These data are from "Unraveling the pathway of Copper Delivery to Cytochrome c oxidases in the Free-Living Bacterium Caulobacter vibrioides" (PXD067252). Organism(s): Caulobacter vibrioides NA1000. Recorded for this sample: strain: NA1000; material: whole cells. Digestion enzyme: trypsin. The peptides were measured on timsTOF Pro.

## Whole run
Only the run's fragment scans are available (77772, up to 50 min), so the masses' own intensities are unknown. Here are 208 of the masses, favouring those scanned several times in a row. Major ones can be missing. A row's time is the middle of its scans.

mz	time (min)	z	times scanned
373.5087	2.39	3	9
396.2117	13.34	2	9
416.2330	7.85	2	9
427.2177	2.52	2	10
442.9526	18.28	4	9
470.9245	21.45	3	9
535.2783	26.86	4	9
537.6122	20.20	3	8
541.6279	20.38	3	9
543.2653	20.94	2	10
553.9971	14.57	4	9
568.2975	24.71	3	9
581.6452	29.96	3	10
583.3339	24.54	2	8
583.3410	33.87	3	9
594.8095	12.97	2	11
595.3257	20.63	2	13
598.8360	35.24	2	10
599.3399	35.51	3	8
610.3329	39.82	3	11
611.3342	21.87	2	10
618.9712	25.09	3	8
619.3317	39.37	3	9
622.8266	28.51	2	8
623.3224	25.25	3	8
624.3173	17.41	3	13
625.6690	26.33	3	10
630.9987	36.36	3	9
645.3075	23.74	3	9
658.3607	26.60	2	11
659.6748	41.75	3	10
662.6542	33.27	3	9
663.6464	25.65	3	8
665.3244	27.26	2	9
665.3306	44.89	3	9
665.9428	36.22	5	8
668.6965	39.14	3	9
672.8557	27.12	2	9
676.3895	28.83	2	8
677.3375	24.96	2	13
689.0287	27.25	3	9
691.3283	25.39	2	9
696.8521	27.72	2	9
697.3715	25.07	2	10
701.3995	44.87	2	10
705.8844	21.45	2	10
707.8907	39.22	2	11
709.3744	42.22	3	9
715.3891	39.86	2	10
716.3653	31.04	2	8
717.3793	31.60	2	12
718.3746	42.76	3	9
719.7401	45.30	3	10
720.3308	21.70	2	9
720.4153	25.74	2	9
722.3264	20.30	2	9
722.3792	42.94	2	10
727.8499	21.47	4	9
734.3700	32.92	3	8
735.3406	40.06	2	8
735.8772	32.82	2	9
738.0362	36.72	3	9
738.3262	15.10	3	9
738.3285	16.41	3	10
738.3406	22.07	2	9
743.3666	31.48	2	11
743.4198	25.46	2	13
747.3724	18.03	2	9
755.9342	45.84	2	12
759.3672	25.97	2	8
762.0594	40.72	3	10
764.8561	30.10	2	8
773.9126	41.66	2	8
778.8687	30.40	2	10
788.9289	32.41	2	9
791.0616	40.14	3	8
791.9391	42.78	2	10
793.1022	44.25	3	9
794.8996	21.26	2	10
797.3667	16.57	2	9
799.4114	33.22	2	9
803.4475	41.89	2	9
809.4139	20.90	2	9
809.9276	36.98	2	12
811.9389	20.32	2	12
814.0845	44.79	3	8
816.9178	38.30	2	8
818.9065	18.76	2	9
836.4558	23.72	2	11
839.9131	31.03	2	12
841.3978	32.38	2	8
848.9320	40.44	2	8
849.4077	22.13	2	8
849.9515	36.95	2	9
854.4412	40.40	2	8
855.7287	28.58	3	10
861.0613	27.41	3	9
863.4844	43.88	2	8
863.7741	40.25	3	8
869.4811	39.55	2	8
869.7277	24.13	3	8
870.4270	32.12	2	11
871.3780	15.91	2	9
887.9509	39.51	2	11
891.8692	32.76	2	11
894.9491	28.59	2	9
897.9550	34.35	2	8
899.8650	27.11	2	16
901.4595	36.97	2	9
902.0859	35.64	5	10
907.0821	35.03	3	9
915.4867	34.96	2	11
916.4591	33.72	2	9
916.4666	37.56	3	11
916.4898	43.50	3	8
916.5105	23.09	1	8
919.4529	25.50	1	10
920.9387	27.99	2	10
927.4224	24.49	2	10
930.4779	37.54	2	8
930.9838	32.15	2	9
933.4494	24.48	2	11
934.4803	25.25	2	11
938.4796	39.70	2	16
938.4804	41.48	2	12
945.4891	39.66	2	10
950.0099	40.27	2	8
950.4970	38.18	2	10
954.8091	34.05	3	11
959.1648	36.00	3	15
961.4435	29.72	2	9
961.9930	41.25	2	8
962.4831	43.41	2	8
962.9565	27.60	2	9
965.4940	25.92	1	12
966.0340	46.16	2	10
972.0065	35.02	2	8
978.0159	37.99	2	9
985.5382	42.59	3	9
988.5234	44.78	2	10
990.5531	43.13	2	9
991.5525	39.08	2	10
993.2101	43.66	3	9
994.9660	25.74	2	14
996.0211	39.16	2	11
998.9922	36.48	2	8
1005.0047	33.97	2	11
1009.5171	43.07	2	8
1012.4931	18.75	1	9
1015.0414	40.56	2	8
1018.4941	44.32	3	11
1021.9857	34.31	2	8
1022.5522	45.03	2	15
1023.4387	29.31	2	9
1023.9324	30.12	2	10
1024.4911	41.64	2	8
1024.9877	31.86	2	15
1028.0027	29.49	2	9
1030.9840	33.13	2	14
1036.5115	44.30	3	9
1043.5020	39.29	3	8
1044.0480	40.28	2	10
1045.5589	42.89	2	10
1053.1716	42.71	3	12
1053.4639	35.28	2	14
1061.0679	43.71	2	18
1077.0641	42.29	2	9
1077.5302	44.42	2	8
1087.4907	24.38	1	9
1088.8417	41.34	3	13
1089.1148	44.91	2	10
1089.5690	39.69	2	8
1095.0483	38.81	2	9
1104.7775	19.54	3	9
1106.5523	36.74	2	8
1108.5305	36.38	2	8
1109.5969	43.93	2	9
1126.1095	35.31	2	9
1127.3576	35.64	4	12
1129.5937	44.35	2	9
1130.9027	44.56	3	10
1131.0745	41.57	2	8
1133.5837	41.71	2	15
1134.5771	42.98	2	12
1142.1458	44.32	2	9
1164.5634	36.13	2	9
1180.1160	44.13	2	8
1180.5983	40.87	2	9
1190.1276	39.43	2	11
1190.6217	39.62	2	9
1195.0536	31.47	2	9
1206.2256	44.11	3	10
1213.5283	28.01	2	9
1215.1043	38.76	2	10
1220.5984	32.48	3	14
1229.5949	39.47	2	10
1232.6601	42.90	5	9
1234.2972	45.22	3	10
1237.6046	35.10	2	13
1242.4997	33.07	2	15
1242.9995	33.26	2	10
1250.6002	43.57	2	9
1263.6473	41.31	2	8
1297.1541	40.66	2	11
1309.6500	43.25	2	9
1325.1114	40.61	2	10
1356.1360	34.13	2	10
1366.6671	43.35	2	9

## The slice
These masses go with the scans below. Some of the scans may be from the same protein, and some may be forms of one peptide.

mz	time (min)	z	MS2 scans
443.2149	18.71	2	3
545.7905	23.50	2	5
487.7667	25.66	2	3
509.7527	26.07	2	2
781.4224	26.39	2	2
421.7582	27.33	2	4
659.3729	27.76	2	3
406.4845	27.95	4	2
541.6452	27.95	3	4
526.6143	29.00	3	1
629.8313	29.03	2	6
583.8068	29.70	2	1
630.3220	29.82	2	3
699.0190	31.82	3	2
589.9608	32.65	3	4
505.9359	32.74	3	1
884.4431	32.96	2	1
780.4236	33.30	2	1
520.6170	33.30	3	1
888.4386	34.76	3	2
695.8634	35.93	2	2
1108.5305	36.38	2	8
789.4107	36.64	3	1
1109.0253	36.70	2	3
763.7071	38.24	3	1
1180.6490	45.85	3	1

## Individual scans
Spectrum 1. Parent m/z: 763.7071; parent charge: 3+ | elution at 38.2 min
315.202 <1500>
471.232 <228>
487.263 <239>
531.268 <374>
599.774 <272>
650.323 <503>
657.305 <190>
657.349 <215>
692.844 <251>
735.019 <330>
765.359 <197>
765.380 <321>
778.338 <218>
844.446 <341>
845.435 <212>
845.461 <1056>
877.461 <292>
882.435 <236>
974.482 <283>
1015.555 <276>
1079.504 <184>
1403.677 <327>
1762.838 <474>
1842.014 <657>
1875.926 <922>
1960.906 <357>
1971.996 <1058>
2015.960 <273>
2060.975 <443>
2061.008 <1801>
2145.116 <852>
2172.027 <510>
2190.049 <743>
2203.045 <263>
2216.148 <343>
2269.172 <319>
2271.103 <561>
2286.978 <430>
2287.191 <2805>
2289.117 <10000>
Best candidate: VENALDKDYQTILNYGTPGR plus a sodium ion in place of a proton (+21.982 Da), site not determined
Match confidence: 40%
Peak identities: [(487.26, "y(5)"), (650.32, "y(6)"), (877.46, "y(8)"), (1762.84, "y(15)"), (1875.93, "y(16)"), (2061.01, "y(18)"), (2190.05, "y(19)"), (599.77, "b(10) 2+"), (2172.03, "y(19)-H2O"), (2289.12, "p")]

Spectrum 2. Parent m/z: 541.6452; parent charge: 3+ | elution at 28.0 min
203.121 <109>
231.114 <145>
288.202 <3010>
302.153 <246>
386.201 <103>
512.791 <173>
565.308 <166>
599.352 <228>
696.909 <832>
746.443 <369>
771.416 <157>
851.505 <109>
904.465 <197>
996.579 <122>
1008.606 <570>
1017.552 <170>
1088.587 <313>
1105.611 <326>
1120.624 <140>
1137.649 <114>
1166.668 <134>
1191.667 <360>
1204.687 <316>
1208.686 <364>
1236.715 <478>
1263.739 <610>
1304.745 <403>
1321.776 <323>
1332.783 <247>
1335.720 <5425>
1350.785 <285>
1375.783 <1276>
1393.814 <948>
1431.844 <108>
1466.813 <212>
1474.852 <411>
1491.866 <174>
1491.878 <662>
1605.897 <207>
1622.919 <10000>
Best candidate: MVAIAERPRPVDIR
Match confidence: 99%
Peak identities: [(288.20, "y(2)"), (599.35, "y(5)"), (1008.61, "y(8)"), (1137.65, "y(9)"), (1208.69, "y(10)"), (1321.78, "y(11)"), (696.91, "y(12) 2+"), (1491.88, "y(13)"), (746.44, "y(13) 2+"), (231.11, "b(2)"), (302.15, "b(3)"), (771.42, "b(7)"), (512.79, "b(9) 2+"), (1335.72, "b(12)"), (386.20, "y(3)-NH3"), (1120.62, "y(9)-NH3"), (1191.67, "y(10)-NH3"), (1304.75, "y(11)-NH3"), (1375.78, "y(12)-NH3"), (1474.85, "y(13)-NH3"), (203.12, "a(2)"), (1622.92, "p"), (565.31, "int(PRPVD)")]

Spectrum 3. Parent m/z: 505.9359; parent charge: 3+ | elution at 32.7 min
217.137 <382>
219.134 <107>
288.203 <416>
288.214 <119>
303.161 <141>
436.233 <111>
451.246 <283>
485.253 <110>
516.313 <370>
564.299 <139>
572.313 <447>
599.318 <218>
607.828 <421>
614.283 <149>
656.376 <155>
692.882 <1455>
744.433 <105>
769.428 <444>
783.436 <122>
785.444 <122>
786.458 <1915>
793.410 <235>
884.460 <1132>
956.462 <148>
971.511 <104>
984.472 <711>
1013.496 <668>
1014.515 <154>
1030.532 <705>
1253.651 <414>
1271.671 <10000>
Best candidate: MIGALEDGGRVELR
Match confidence: 99%
Peak identities: [(288.20, "y(2)"), (516.31, "y(4)"), (786.46, "y(7)"), (451.25, "y(8) 2+"), (1030.53, "y(9)"), (572.31, "y(10) 2+"), (607.83, "y(11) 2+"), (1271.67, "y(12)"), (692.88, "y(13) 2+"), (769.43, "y(7)-NH3"), (884.46, "y(8)-NH3"), (1013.50, "y(9)-NH3"), (599.32, "y(11)-NH3 2+"), (1253.65, "y(12)-H2O"), (217.14, "a(2)")]

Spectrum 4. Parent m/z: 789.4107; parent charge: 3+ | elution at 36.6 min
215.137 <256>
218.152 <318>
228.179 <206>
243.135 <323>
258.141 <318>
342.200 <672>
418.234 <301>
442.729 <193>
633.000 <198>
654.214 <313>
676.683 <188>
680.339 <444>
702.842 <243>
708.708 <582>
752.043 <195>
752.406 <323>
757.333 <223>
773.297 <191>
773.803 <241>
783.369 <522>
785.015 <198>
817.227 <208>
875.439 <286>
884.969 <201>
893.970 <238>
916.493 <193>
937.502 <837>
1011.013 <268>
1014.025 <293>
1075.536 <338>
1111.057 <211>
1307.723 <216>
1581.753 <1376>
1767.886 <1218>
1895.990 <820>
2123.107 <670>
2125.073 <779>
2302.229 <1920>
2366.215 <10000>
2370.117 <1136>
Best candidate: LEVEKAEIM[Oxidation]EQIKEVYAEAK
Match confidence: 90%
Peak identities: [(218.15, "y(2)"), (418.23, "y(4)"), (937.50, "y(8)"), (1767.89, "y(15)"), (1895.99, "y(16)"), (708.71, "y(18) 3+"), (243.14, "b(2)"), (342.20, "b(3)"), (875.44, "y(15)-H2O 2+"), (884.97, "b(15)-NH3 2+"), (215.14, "a(2)"), (2366.22, "p")]

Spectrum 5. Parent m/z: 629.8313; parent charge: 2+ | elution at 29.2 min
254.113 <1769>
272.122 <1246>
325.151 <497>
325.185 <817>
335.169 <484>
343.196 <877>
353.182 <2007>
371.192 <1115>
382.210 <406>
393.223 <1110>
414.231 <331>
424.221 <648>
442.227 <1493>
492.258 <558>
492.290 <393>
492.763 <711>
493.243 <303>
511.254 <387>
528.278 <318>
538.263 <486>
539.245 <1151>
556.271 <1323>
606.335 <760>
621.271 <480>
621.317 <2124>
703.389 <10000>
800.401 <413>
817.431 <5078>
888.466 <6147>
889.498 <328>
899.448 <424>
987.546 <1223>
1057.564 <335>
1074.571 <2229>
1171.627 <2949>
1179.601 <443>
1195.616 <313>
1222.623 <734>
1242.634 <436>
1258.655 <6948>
Best candidate: SPSVANPNVAFR
Match confidence: 99%
Peak identities: [(393.22, "y(3)"), (492.29, "y(4)"), (606.34, "y(5)"), (703.39, "y(6)"), (817.43, "y(7)"), (888.47, "y(8)"), (987.55, "y(9)"), (1074.57, "y(10)"), (1171.63, "y(11)"), (272.12, "b(3)"), (371.19, "b(4)"), (442.23, "b(5)"), (556.27, "b(6)"), (800.40, "y(7)-NH3"), (254.11, "b(3)-H2O"), (353.18, "b(4)-H2O"), (424.22, "b(5)-H2O"), (538.26, "b(6)-H2O"), (539.25, "b(6)-NH3"), (343.20, "a(4)"), (414.23, "a(5)"), (528.28, "a(6)"), (621.32, "p-NH3 2+"), (1258.66, "p"), (382.21, "int(VANP)")]

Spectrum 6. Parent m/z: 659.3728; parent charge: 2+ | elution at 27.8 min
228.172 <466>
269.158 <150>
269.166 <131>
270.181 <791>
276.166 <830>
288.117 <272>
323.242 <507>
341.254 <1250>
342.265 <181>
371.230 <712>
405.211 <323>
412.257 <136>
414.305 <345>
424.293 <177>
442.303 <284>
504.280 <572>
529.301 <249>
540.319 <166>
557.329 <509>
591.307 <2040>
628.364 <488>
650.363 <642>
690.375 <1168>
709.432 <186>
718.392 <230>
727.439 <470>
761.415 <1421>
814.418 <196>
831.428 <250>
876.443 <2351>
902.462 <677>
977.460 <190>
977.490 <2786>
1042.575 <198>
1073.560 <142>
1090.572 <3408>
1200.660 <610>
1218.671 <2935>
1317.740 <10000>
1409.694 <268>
Best candidate: VKLTDAVSVETR
Match confidence: 99%
Peak identities: [(276.17, "y(2)"), (405.21, "y(3)"), (504.28, "y(4)"), (591.31, "y(5)"), (690.38, "y(6)"), (761.42, "y(7)"), (876.44, "y(8)"), (977.49, "y(9)"), (1090.57, "y(10)"), (1218.67, "y(11)"), (228.17, "b(2)"), (341.25, "b(3)"), (442.30, "b(4)"), (557.33, "b(5)"), (628.36, "b(6)"), (727.44, "b(7)"), (1042.58, "b(10)"), (1073.56, "y(10)-NH3"), (1200.66, "y(11)-H2O"), (323.24, "b(3)-H2O"), (424.29, "b(4)-H2O"), (709.43, "b(7)-H2O"), (414.31, "a(4)"), (650.36, "p-H2O 2+"), (1317.74, "p"), (288.12, "int(TDA)")]

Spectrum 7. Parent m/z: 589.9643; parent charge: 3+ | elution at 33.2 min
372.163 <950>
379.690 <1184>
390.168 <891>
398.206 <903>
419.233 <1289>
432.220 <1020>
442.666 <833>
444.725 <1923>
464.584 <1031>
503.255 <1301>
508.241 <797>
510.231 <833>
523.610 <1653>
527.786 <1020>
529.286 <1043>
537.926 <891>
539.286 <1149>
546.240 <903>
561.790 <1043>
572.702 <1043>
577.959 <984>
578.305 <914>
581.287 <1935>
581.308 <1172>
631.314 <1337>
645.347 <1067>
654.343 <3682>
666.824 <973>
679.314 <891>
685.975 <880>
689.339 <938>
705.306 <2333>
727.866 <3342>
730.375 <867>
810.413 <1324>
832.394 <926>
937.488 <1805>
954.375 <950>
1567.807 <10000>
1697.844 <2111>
Best candidate: AEIM[Oxidation]EQIKEVYAEAK
Match confidence: 90%
Peak identities: [(581.29, "y(5)"), (937.49, "y(8)"), (654.34, "y(11) 2+"), (727.87, "y(12) 2+"), (1567.81, "y(13)"), (581.31, "y(10)-NH3 2+"), (645.35, "y(11)-H2O 2+"), (666.82, "b(11)-H2O 2+"), (390.17, "int(EIM[Oxidation])")]

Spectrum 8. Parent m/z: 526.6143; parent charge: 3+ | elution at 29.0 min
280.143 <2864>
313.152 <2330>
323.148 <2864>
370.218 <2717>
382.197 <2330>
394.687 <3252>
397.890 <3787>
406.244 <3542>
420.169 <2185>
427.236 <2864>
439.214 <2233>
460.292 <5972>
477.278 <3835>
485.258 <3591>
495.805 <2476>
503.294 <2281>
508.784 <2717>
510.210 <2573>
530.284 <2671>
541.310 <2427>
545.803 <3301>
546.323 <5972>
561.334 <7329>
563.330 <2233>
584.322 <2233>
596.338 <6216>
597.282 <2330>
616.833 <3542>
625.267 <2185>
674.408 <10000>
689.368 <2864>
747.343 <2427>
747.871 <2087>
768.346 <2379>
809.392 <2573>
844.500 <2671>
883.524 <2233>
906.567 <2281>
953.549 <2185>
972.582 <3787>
Best candidate: AEWTHAAHLTATLR
Match confidence: 99%
Peak identities: [(460.29, "y(4)"), (561.33, "y(5)"), (674.41, "y(6)"), (406.24, "y(7) 2+"), (953.55, "y(9)"), (477.28, "y(9) 2+"), (545.80, "y(10) 2+"), (596.34, "y(11) 2+"), (397.89, "y(11) 3+"), (689.37, "y(12) 2+"), (625.27, "b(5)")]

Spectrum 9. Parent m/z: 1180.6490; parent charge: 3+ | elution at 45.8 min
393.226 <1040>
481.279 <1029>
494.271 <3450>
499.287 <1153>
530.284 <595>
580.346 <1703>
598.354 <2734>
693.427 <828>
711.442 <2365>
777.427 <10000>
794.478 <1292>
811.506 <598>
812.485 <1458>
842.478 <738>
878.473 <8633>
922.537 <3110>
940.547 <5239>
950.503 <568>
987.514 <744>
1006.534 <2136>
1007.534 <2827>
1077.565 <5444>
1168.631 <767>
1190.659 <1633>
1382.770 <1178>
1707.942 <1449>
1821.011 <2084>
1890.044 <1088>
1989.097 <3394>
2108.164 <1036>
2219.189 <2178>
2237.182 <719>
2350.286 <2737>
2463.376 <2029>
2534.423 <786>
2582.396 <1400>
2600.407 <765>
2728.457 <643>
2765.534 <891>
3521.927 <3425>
Best candidate: VGAAVTVLTQPAIEASQAISVTELLAQTPSVTFAR
Match confidence: 90%
Peak identities: [(393.23, "y(3)"), (494.27, "y(4)"), (777.43, "y(7)"), (878.47, "y(8)"), (1006.53, "y(9)"), (1077.57, "y(10)"), (1190.66, "y(11)"), (2600.41, "y(25)"), (2728.46, "y(26)"), (499.29, "b(6)"), (598.35, "b(7)"), (711.44, "b(8)"), (812.49, "b(9)"), (940.55, "b(10)"), (1707.94, "b(18)"), (1821.01, "b(19)"), (2108.16, "b(22)"), (2237.18, "b(23)"), (2350.29, "b(24)"), (2463.38, "b(25)"), (2534.42, "b(26)"), (530.28, "y(10)-H2O 2+"), (2582.40, "y(25)-H2O"), (481.28, "b(6)-H2O"), (580.35, "b(7)-H2O"), (693.43, "b(8)-H2O"), (794.48, "b(9)-H2O"), (922.54, "b(10)-H2O"), (1890.04, "b(20)-H2O"), (1989.10, "b(21)-H2O"), (2219.19, "b(23)-H2O")]

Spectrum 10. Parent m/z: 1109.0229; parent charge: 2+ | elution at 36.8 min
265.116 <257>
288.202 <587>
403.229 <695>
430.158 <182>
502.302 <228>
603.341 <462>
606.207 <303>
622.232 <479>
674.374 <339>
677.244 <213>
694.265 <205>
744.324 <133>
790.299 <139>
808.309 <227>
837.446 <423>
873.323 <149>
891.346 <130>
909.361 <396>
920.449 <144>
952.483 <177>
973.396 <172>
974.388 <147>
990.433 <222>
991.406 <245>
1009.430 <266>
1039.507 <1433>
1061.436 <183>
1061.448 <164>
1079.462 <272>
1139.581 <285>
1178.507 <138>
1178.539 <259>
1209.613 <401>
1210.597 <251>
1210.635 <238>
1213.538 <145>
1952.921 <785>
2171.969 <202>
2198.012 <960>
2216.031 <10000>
Best candidate: TYN[Deamidated]NEANTVAVSDYATVDLR
Match confidence: 70%
Other candidates: TYNN[Deamidated]EANTVAVSDYATVDLR, 25%
Peak identities (best match): [(288.20, "y(2)"), (403.23, "y(3)"), (502.30, "y(4)"), (603.34, "y(5)"), (674.37, "y(6)"), (837.45, "y(7)"), (952.48, "y(8)"), (1039.51, "y(9)"), (1209.61, "y(11)"), (1952.92, "y(18)"), (265.12, "b(2)"), (694.27, "b(6)"), (808.31, "b(7)"), (909.36, "b(8)"), (1079.46, "b(10)"), (1178.54, "b(11)"), (606.21, "b(5)-NH3"), (677.24, "b(6)-NH3"), (790.30, "b(7)-H2O"), (891.35, "b(8)-H2O"), (990.43, "b(9)-H2O"), (991.41, "b(9)-NH3"), (1061.45, "b(10)-H2O"), (430.16, "int(N[Deamidated]NEA)")]

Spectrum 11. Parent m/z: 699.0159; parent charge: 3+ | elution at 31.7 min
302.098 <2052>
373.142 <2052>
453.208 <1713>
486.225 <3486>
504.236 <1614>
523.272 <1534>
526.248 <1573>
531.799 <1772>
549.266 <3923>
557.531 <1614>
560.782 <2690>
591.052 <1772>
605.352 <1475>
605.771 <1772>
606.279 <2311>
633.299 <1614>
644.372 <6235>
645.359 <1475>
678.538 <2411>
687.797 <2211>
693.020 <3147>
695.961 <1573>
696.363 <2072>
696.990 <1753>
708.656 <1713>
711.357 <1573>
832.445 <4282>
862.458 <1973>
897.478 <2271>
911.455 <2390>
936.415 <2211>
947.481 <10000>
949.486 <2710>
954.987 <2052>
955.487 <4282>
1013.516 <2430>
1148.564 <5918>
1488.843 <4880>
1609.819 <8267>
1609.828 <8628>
Best candidate: ADDAIPHTDVLN[Deamidated]STAQGQLK
Match confidence: 85%
Peak identities: [(644.37, "y(6)"), (832.45, "y(8)"), (947.48, "y(9)"), (1609.82, "y(15)"), (897.48, "y(17) 2+"), (954.99, "y(18) 2+"), (302.10, "b(3)"), (373.14, "b(4)"), (486.23, "b(5)"), (936.42, "b(9)"), (1148.56, "b(11)"), (693.02, "p-H2O 3+"), (453.21, "int(HTDV)"), (955.49, "y(18) 2+ 13C")]

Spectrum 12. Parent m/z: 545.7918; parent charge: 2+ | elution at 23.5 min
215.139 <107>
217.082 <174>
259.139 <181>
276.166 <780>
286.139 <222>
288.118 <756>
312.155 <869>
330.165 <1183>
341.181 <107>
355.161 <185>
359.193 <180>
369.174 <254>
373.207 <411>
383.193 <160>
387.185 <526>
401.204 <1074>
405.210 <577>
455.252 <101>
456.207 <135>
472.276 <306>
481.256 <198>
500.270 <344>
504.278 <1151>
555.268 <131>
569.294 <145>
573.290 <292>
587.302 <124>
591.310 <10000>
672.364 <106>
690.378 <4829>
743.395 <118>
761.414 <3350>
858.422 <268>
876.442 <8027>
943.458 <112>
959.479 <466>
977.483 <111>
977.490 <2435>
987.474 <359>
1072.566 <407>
Against scan 6, the neutral mass is about 227.16 Da lighter. Recurring here: that scan's y(2), y(3), y(4), y(5), y(6), y(7), y(8) and y(9). Shifted by that mass: scan 6's b(4) to 215.14 (b(2) here), b(5) to 330.17 (b(3) here), b(6) to 401.20 (b(4) here), b(7) to 500.27 (b(5) here).
Best candidate: LTDAVSVETR
Match confidence: 99%
Peak identities: [(276.17, "y(2)"), (405.21, "y(3)"), (504.28, "y(4)"), (591.31, "y(5)"), (690.38, "y(6)"), (761.41, "y(7)"), (876.44, "y(8)"), (977.49, "y(9)"), (215.14, "b(2)"), (330.17, "b(3)"), (401.20, "b(4)"), (500.27, "b(5)"), (587.30, "b(6)"), (259.14, "y(2)-NH3"), (672.36, "y(6)-H2O"), (959.48, "y(9)-H2O"), (312.16, "b(3)-H2O"), (383.19, "b(4)-H2O"), (569.29, "b(6)-H2O"), (373.21, "a(4)"), (472.28, "a(5)"), (217.08, "int(TD)"), (286.14, "int(DAV)"), (288.12, "int(TDA)"), (387.19, "int(TDAV)")]

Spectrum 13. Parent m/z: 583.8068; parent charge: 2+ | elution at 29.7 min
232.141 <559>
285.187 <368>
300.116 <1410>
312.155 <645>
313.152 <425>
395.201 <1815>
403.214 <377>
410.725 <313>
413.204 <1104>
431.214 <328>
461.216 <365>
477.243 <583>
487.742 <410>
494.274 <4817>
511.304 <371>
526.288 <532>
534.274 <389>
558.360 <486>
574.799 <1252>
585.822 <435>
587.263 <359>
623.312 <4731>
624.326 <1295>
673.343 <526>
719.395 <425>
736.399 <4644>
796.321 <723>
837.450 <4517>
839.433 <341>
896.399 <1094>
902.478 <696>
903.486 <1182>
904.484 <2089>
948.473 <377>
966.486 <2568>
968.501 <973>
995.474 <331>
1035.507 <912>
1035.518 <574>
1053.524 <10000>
Best candidate: ISETLEVYGR
Match confidence: 99%
Peak identities: [(232.14, "y(2)"), (395.20, "y(3)"), (494.27, "y(4)"), (623.31, "y(5)"), (312.16, "y(5) 2+"), (736.40, "y(6)"), (837.45, "y(7)"), (966.49, "y(8)"), (1053.52, "y(9)"), (431.21, "b(4)"), (673.34, "b(6)"), (477.24, "y(4)-NH3"), (948.47, "y(8)-H2O"), (1035.51, "y(9)-H2O"), (413.20, "b(4)-H2O"), (526.29, "b(5)-H2O"), (574.80, "p-H2O 2+")]

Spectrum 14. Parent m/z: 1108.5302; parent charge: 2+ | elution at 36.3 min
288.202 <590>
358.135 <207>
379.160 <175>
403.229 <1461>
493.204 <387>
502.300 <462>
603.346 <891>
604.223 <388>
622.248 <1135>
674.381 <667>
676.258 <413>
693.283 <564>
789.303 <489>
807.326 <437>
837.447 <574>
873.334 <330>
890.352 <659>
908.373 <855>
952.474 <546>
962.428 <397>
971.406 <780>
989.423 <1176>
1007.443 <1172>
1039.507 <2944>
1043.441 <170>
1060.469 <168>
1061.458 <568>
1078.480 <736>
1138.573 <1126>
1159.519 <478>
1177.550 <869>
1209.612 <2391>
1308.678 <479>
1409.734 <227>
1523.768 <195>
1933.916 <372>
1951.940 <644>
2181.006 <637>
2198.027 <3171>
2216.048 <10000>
Best candidate: TYNNEANTVAVSDYATVDLR
Match confidence: 99%
Peak identities: [(288.20, "y(2)"), (403.23, "y(3)"), (502.30, "y(4)"), (603.35, "y(5)"), (674.38, "y(6)"), (837.45, "y(7)"), (952.47, "y(8)"), (1039.51, "y(9)"), (1138.57, "y(10)"), (1209.61, "y(11)"), (1308.68, "y(12)"), (1409.73, "y(13)"), (1523.77, "y(14)"), (1951.94, "y(18)"), (379.16, "b(3)"), (493.20, "b(4)"), (622.25, "b(5)"), (693.28, "b(6)"), (807.33, "b(7)"), (908.37, "b(8)"), (1007.44, "b(9)"), (1078.48, "b(10)"), (1177.55, "b(11)"), (1933.92, "y(18)-H2O"), (676.26, "b(6)-NH3"), (989.42, "b(9)-H2O"), (1060.47, "b(10)-H2O"), (1061.46, "b(10)-NH3"), (2216.05, "p"), (358.14, "int(NNE)")]

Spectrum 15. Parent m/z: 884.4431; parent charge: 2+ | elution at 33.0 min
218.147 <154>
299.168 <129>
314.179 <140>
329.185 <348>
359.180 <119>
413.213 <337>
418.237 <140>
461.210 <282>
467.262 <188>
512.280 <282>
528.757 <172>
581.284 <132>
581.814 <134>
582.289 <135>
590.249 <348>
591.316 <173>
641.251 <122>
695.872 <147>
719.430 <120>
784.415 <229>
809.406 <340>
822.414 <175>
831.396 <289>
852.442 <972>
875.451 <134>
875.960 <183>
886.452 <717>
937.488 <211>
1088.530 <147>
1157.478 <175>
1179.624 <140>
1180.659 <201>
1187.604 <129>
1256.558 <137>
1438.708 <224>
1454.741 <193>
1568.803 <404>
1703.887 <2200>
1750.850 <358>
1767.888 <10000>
Relative to scan 4, the neutral mass is about 598.34 Da lighter. Recurring here: scan 4's y(2), y(4) and y(8).
Best candidate: AEIM[Oxidation]EQIKEVYAEAK
Match confidence: 90%
Peak identities: [(218.15, "y(2)"), (418.24, "y(4)"), (581.28, "y(5)"), (809.41, "y(7)"), (937.49, "y(8)"), (1454.74, "y(12)"), (784.42, "y(13) 2+"), (461.21, "b(4)"), (590.25, "b(5)"), (831.40, "b(7)"), (1088.53, "b(9)"), (1187.60, "b(10)"), (329.19, "y(3)-H2O"), (875.45, "p-H2O 2+"), (1767.89, "p")]

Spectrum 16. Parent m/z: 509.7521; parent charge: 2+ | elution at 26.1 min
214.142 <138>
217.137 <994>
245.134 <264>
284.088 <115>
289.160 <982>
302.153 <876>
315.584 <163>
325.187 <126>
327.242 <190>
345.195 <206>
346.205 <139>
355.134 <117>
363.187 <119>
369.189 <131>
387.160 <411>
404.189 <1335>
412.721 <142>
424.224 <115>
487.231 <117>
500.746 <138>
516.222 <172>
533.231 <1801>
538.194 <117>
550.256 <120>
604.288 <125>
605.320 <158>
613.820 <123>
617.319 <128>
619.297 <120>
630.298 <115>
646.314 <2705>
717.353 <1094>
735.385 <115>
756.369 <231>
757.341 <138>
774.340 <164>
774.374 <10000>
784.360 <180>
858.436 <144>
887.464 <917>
Compared with scan 3, the neutral mass is about 497.30 Da lighter. Moved by the same mass: that scan's y(7) to 289.16 (y(3) here), y(9) to 533.23 (y(5) here), y(12) to 774.37 (y(8) here).
Best candidate: MIGALEDGGR
Match confidence: 99%
Peak identities: [(289.16, "y(3)"), (404.19, "y(4)"), (533.23, "y(5)"), (646.31, "y(6)"), (717.35, "y(7)"), (774.37, "y(8)"), (887.46, "y(9)"), (245.13, "b(2)"), (302.15, "b(3)"), (387.16, "y(4)-NH3"), (756.37, "y(8)-H2O"), (757.34, "y(8)-NH3"), (217.14, "a(2)"), (500.75, "p-H2O 2+")]

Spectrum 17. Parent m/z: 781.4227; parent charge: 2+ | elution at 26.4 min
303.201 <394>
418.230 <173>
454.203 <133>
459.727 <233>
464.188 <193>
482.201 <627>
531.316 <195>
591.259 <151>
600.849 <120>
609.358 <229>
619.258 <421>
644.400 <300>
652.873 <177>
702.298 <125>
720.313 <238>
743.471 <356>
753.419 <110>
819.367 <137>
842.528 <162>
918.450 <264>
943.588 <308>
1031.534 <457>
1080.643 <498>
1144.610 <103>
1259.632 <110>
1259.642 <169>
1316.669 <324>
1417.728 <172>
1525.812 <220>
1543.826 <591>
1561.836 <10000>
Best candidate: GAESHHTVVLIDGVK
Match confidence: 99%
Peak identities: [(303.20, "y(3)"), (418.23, "y(4)"), (531.32, "y(5)"), (644.40, "y(6)"), (743.47, "y(7)"), (842.53, "y(8)"), (943.59, "y(9)"), (1080.64, "y(10)"), (609.36, "y(11) 2+"), (652.87, "y(12) 2+"), (482.20, "b(5)"), (619.26, "b(6)"), (720.31, "b(7)"), (819.37, "b(8)"), (918.45, "b(9)"), (459.73, "b(9) 2+"), (1031.53, "b(10)"), (1144.61, "b(11)"), (1259.64, "b(12)"), (1316.67, "b(13)"), (600.85, "y(11)-NH3 2+"), (464.19, "b(5)-H2O"), (702.30, "b(7)-H2O"), (454.20, "a(5)"), (1561.84, "p")]

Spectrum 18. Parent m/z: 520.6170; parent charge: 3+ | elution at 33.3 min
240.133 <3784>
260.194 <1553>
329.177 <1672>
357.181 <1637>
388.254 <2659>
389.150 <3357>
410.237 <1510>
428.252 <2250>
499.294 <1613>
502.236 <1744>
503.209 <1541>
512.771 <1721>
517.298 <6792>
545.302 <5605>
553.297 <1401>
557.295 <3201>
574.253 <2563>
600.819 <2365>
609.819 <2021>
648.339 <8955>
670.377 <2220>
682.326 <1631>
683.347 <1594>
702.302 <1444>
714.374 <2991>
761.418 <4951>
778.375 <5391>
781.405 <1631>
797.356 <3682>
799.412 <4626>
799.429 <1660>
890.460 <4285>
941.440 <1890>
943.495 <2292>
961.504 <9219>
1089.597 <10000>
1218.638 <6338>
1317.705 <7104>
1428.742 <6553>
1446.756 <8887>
Best candidate: LEVEKAEIMEQIK
Match confidence: 99%
Peak identities: [(260.19, "y(2)"), (388.25, "y(3)"), (517.30, "y(4)"), (648.34, "y(5)"), (761.42, "y(6)"), (890.46, "y(7)"), (961.50, "y(8)"), (1089.60, "y(9)"), (545.30, "y(9) 2+"), (1218.64, "y(10)"), (609.82, "y(10) 2+"), (1317.71, "y(11)"), (1446.76, "y(12)"), (670.38, "b(6)"), (799.41, "b(7)"), (499.29, "y(4)-H2O"), (943.50, "y(8)-H2O"), (600.82, "y(10)-H2O 2+"), (1428.74, "y(12)-H2O"), (781.41, "b(7)-H2O"), (389.15, "int(MEQ)"), (428.25, "int(VEKA)"), (502.24, "int(IMEQ)")]

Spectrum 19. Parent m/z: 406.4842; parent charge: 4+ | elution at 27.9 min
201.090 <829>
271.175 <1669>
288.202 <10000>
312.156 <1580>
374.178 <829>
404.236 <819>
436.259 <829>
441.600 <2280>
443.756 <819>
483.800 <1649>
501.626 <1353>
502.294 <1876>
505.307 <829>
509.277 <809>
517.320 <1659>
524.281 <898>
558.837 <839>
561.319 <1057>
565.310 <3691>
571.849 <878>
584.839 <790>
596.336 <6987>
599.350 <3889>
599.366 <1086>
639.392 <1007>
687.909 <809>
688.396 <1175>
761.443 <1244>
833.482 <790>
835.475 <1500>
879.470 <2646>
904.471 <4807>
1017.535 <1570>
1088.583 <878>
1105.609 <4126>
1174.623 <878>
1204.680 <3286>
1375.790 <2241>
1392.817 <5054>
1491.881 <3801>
The same neutral mass as scan 2, in a different charge state and at about the same time. Shared peaks include that scan's y(2), y(5) and y(13).
Best candidate: MVAIAERPRPVDIR
Match confidence: 90%
Peak identities: [(288.20, "y(2)"), (502.29, "y(4)"), (599.35, "y(5)"), (1392.82, "y(12)"), (1491.88, "y(13)"), (561.32, "b(10) 2+"), (271.18, "y(2)-NH3"), (835.48, "y(7)-NH3"), (596.34, "y(10)-NH3 2+"), (1375.79, "y(12)-NH3"), (687.91, "y(12)-H2O 2+"), (688.40, "y(12)-NH3 2+"), (312.16, "int(PVD)"), (565.31, "int(PRPVD)")]

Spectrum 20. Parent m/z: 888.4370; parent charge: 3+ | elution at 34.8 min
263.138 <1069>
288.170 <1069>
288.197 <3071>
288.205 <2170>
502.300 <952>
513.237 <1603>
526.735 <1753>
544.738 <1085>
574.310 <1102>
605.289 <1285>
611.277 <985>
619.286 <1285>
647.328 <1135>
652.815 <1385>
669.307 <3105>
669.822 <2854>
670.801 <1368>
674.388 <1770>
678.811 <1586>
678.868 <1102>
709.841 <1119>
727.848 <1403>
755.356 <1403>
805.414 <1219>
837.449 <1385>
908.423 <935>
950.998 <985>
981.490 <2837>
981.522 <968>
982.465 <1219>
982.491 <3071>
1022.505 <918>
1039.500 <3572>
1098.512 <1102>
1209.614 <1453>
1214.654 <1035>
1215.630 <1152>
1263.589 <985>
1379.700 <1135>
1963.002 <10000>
Relative to scan 14, the neutral mass is about 447.24 Da heavier. The peaks in common include that scan's y(2), y(4), y(6), y(7), y(9) and y(11).
Best candidate: YVGKTYNNEANTVAVSDYATVDLR
Match confidence: 90%
Peak identities: [(288.21, "y(2)"), (502.30, "y(4)"), (674.39, "y(6)"), (837.45, "y(7)"), (1039.50, "y(9)"), (1209.61, "y(11)"), (263.14, "b(2)"), (727.85, "b(13) 2+"), (526.74, "b(9)-NH3 2+"), (619.29, "b(11)-NH3 2+"), (669.31, "b(12)-H2O 2+")]

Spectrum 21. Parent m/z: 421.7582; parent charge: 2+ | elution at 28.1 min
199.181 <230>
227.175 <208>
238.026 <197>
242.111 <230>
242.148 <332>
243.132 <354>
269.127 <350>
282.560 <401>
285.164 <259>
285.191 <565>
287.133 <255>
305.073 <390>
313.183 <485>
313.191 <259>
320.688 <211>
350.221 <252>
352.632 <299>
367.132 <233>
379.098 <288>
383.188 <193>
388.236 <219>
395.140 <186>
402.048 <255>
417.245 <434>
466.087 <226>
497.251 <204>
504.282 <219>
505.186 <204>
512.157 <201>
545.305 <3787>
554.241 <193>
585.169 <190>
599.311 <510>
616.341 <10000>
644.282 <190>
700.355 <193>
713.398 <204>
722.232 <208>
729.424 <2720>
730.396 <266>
Best candidate: LLAGALER
Match confidence: 99%
Peak identities: [(417.25, "y(3)"), (545.31, "y(5)"), (616.34, "y(6)"), (729.42, "y(7)"), (227.18, "b(2)"), (287.13, "y(2)-NH3"), (599.31, "y(6)-NH3"), (199.18, "a(2)"), (242.15, "int(LAG)"), (243.13, "int(LE)")]

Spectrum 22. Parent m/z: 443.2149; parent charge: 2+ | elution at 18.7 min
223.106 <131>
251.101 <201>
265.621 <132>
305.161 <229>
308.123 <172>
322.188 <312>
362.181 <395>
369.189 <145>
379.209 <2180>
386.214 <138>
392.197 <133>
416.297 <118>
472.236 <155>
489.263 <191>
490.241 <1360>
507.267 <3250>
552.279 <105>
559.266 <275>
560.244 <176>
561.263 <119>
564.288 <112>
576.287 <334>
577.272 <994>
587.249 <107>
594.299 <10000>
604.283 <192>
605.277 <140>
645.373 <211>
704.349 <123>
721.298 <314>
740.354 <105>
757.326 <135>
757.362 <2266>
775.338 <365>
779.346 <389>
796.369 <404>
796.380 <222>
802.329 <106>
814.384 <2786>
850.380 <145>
Best candidate: AGYSQGFR
Match confidence: 99%
Peak identities: [(322.19, "y(2)"), (379.21, "y(3)"), (507.27, "y(4)"), (594.30, "y(5)"), (757.36, "y(6)"), (814.38, "y(7)"), (305.16, "y(2)-NH3"), (362.18, "y(3)-NH3"), (490.24, "y(4)-NH3"), (576.29, "y(5)-H2O"), (577.27, "y(5)-NH3"), (796.37, "y(7)-H2O"), (223.11, "int(YS-CO)"), (251.10, "int(YS)"), (308.12, "int(GYS)")]

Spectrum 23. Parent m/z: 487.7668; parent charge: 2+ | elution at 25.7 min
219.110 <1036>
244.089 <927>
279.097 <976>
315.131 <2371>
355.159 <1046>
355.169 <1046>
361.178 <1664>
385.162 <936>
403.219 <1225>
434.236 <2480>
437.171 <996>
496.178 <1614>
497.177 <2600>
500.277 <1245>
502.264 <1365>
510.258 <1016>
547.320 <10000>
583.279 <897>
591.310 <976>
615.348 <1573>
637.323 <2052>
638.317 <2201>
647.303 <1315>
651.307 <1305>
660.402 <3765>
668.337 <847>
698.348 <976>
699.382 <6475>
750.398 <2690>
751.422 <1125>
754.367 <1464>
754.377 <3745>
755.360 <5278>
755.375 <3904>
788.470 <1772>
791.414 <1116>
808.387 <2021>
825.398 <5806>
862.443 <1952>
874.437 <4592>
Best candidate: DAGAIIASTR
Match confidence: 99%
Peak identities: [(434.24, "y(4)"), (547.32, "y(5)"), (660.40, "y(6)"), (788.47, "y(8)"), (244.09, "b(3)"), (315.13, "b(4)")]

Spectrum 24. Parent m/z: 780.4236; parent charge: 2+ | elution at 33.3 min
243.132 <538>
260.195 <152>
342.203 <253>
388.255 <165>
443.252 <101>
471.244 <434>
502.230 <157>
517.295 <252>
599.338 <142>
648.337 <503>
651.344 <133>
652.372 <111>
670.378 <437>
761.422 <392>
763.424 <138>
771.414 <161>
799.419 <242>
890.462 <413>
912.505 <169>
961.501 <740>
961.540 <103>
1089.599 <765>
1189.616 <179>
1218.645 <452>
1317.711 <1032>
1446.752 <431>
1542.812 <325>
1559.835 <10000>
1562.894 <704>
The same neutral mass as scan 18, in a different charge state and at about the same time. Shared peaks include scan 18's y(5), y(6), y(7), y(8), y(9), y(10), y(11) and y(12).
Best candidate: LEVEKAEIMEQIK
Match confidence: 99%
Peak identities: [(260.20, "y(2)"), (388.26, "y(3)"), (517.30, "y(4)"), (648.34, "y(5)"), (761.42, "y(6)"), (890.46, "y(7)"), (961.50, "y(8)"), (1089.60, "y(9)"), (1218.65, "y(10)"), (1317.71, "y(11)"), (1446.75, "y(12)"), (243.13, "b(2)"), (342.20, "b(3)"), (471.24, "b(4)"), (599.34, "b(5)"), (670.38, "b(6)"), (799.42, "b(7)"), (912.51, "b(8)"), (652.37, "b(6)-H2O"), (443.25, "a(4)"), (771.41, "p-H2O 2+"), (1559.84, "p"), (502.23, "int(IMEQ)")]

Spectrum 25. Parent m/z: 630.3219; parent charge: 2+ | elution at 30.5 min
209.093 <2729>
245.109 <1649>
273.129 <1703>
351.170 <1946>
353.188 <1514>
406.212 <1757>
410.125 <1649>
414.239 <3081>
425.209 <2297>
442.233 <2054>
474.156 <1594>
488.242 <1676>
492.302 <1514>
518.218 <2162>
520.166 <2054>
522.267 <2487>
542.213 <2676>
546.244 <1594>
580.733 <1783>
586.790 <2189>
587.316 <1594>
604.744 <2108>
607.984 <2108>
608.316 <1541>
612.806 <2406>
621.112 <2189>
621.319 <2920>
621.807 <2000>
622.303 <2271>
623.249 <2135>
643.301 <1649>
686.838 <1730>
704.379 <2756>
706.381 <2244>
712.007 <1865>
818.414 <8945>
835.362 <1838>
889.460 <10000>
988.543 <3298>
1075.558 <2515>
Against scan 5, this peptide measures about 0.98 Da heavier. The peaks in common include that scan's b(5) and y(4). Shifted by that mass: that scan's y(6) to 704.38, y(7) to 818.41, y(8) to 889.46, y(10) to 1075.56.
Best candidate: SPSVANPN[Deamidated]VAFR
Match confidence: 85%
Peak identities: [(492.30, "y(4)"), (704.38, "y(6)"), (818.41, "y(7)"), (889.46, "y(8)"), (1075.56, "y(10)"), (442.23, "b(5)"), (353.19, "b(4)-H2O"), (414.24, "a(5)"), (621.32, "p-H2O 2+"), (621.81, "p-NH3 2+"), (622.30, "p-NH3 2+ 13C")]

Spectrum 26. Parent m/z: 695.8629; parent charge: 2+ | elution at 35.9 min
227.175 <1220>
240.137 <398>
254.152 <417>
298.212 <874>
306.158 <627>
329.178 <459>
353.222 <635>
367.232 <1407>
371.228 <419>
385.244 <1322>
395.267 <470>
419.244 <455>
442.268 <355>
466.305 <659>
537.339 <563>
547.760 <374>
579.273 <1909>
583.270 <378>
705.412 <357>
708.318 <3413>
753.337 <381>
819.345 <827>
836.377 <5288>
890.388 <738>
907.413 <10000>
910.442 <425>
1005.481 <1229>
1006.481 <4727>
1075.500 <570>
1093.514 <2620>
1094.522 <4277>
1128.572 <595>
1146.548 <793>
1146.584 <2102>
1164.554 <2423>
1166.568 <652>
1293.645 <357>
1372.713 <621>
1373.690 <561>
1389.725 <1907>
Best candidate: LLASVAQEC[Carbamidomethyl]LMR
Match confidence: 99%
Peak identities: [(306.16, "y(2)"), (419.24, "y(3)"), (579.27, "y(4)"), (708.32, "y(5)"), (836.38, "y(6)"), (907.41, "y(7)"), (1006.48, "y(8)"), (1093.51, "y(9)"), (1164.55, "y(10)"), (227.18, "b(2)"), (298.21, "b(3)"), (385.24, "b(4)"), (819.35, "y(6)-NH3"), (890.39, "y(7)-NH3"), (1075.50, "y(9)-H2O"), (1146.55, "y(10)-H2O"), (367.23, "b(4)-H2O"), (466.31, "b(5)-H2O"), (537.34, "b(6)-H2O"), (371.23, "int(LASV)")]

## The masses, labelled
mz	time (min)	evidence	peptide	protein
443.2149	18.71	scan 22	AGYSQGFR	Vitamin B12 receptor (A0A0H3C7I0)
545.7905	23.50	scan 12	LTDAVSVETR	Vitamin B12 receptor (A0A0H3C7I0)
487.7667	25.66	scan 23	DAGAIIASTR	Phosphoglycerate mutase (A0A0H3C9Z2)
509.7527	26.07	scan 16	MIGALEDGGR	ihfB
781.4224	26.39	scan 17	GAESHHTVVLIDGVK	Vitamin B12 receptor (A0A0H3C7I0)
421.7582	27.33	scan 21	LLAGALER	FAD/FMN-containing dehydrogenase (A0A0H3CD86)
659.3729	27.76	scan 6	VKLTDAVSVETR	Vitamin B12 receptor (A0A0H3C7I0)
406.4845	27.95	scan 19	MVAIAERPRPVDIR	Acyl-CoA thioesterase 2 (A0A0H3CDZ4)
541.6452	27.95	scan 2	MVAIAERPRPVDIR	Acyl-CoA thioesterase 2 (A0A0H3CDZ4)
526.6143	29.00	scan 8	AEWTHAAHLTATLR	Uncharacterized protein (A0A0H3CC33)
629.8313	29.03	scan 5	SPSVANPNVAFR	Vitamin B12 receptor (A0A0H3C7I0)
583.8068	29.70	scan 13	ISETLEVYGR	Vitamin B12 receptor (A0A0H3C7I0)
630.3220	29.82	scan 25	SPSVANPN[Deamidated]VAFR	Vitamin B12 receptor (A0A0H3C7I0)
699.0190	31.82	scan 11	ADDAIPHTDVLN[Deamidated]STAQGQLK	CCNA_03428
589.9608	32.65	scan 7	AEIM[Oxidation]EQIKEVYAEAK	CCNA_03428
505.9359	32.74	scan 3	MIGALEDGGRVELR	ihfB
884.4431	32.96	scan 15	AEIM[Oxidation]EQIKEVYAEAK	CCNA_03428
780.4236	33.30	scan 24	LEVEKAEIMEQIK	CCNA_03428
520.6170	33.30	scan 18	LEVEKAEIMEQIK	CCNA_03428
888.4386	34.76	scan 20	YVGKTYNNEANTVAVSDYATVDLR	Vitamin B12 receptor (A0A0H3C7I0)
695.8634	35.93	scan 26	LLASVAQEC[Carbamidomethyl]LMR	Acyl-CoA thioesterase 2 (A0A0H3CDZ4)
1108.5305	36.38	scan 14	TYNNEANTVAVSDYATVDLR	Vitamin B12 receptor (A0A0H3C7I0)
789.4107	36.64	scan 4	LEVEKAEIM[Oxidation]EQIKEVYAEAK	CCNA_03428
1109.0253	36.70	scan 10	TYN[Deamidated]NEANTVAVSDYATVDLR (site uncertain)	Vitamin B12 receptor (A0A0H3C7I0)
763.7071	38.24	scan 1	VENALDKDYQTILNYGTPGR with a sodium ion in place of a proton (+21.982 Da) (unlocalised) (only a guess)	Vitamin B12 receptor (A0A0H3C7I0), if the peptide is right
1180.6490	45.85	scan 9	VGAAVTVLTQPAIEASQAISVTELLAQTPSVTFAR	Vitamin B12 receptor (A0A0H3C7I0)

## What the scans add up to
- Scans 2, 19 and 26: 2 peptides of Acyl-CoA thioesterase 2 (CCNA_03764, A0A0H3CDZ4). These scans cover residues 146-159 and 270-281 of its 284 residues.
- Scans 3 and 16: 2 peptides of Integration host factor subunit beta (ihfB, B8H6A5). These scans cover residues 33-46 of its 96 residues.
- Scans 4, 7, 11, 15, 18 and 24: 4 peptides of UPF0335 protein CCNA_03428 (CCNA_03428, B8H4R9). These scans cover residues 2-21 and 30-49 of its 89 residues.
- Scans 5, 6, 9, 10, 12, 13, 14, 17, 20, 22 and 25: 9 peptides of Vitamin B12 receptor (CCNA_01826, A0A0H3C7I0). These scans cover residues 58-92, 106-120, 239-250, 356-367, 425-432, 583-606 and 611-620 of its 650 residues. Scan 1 may belong here too.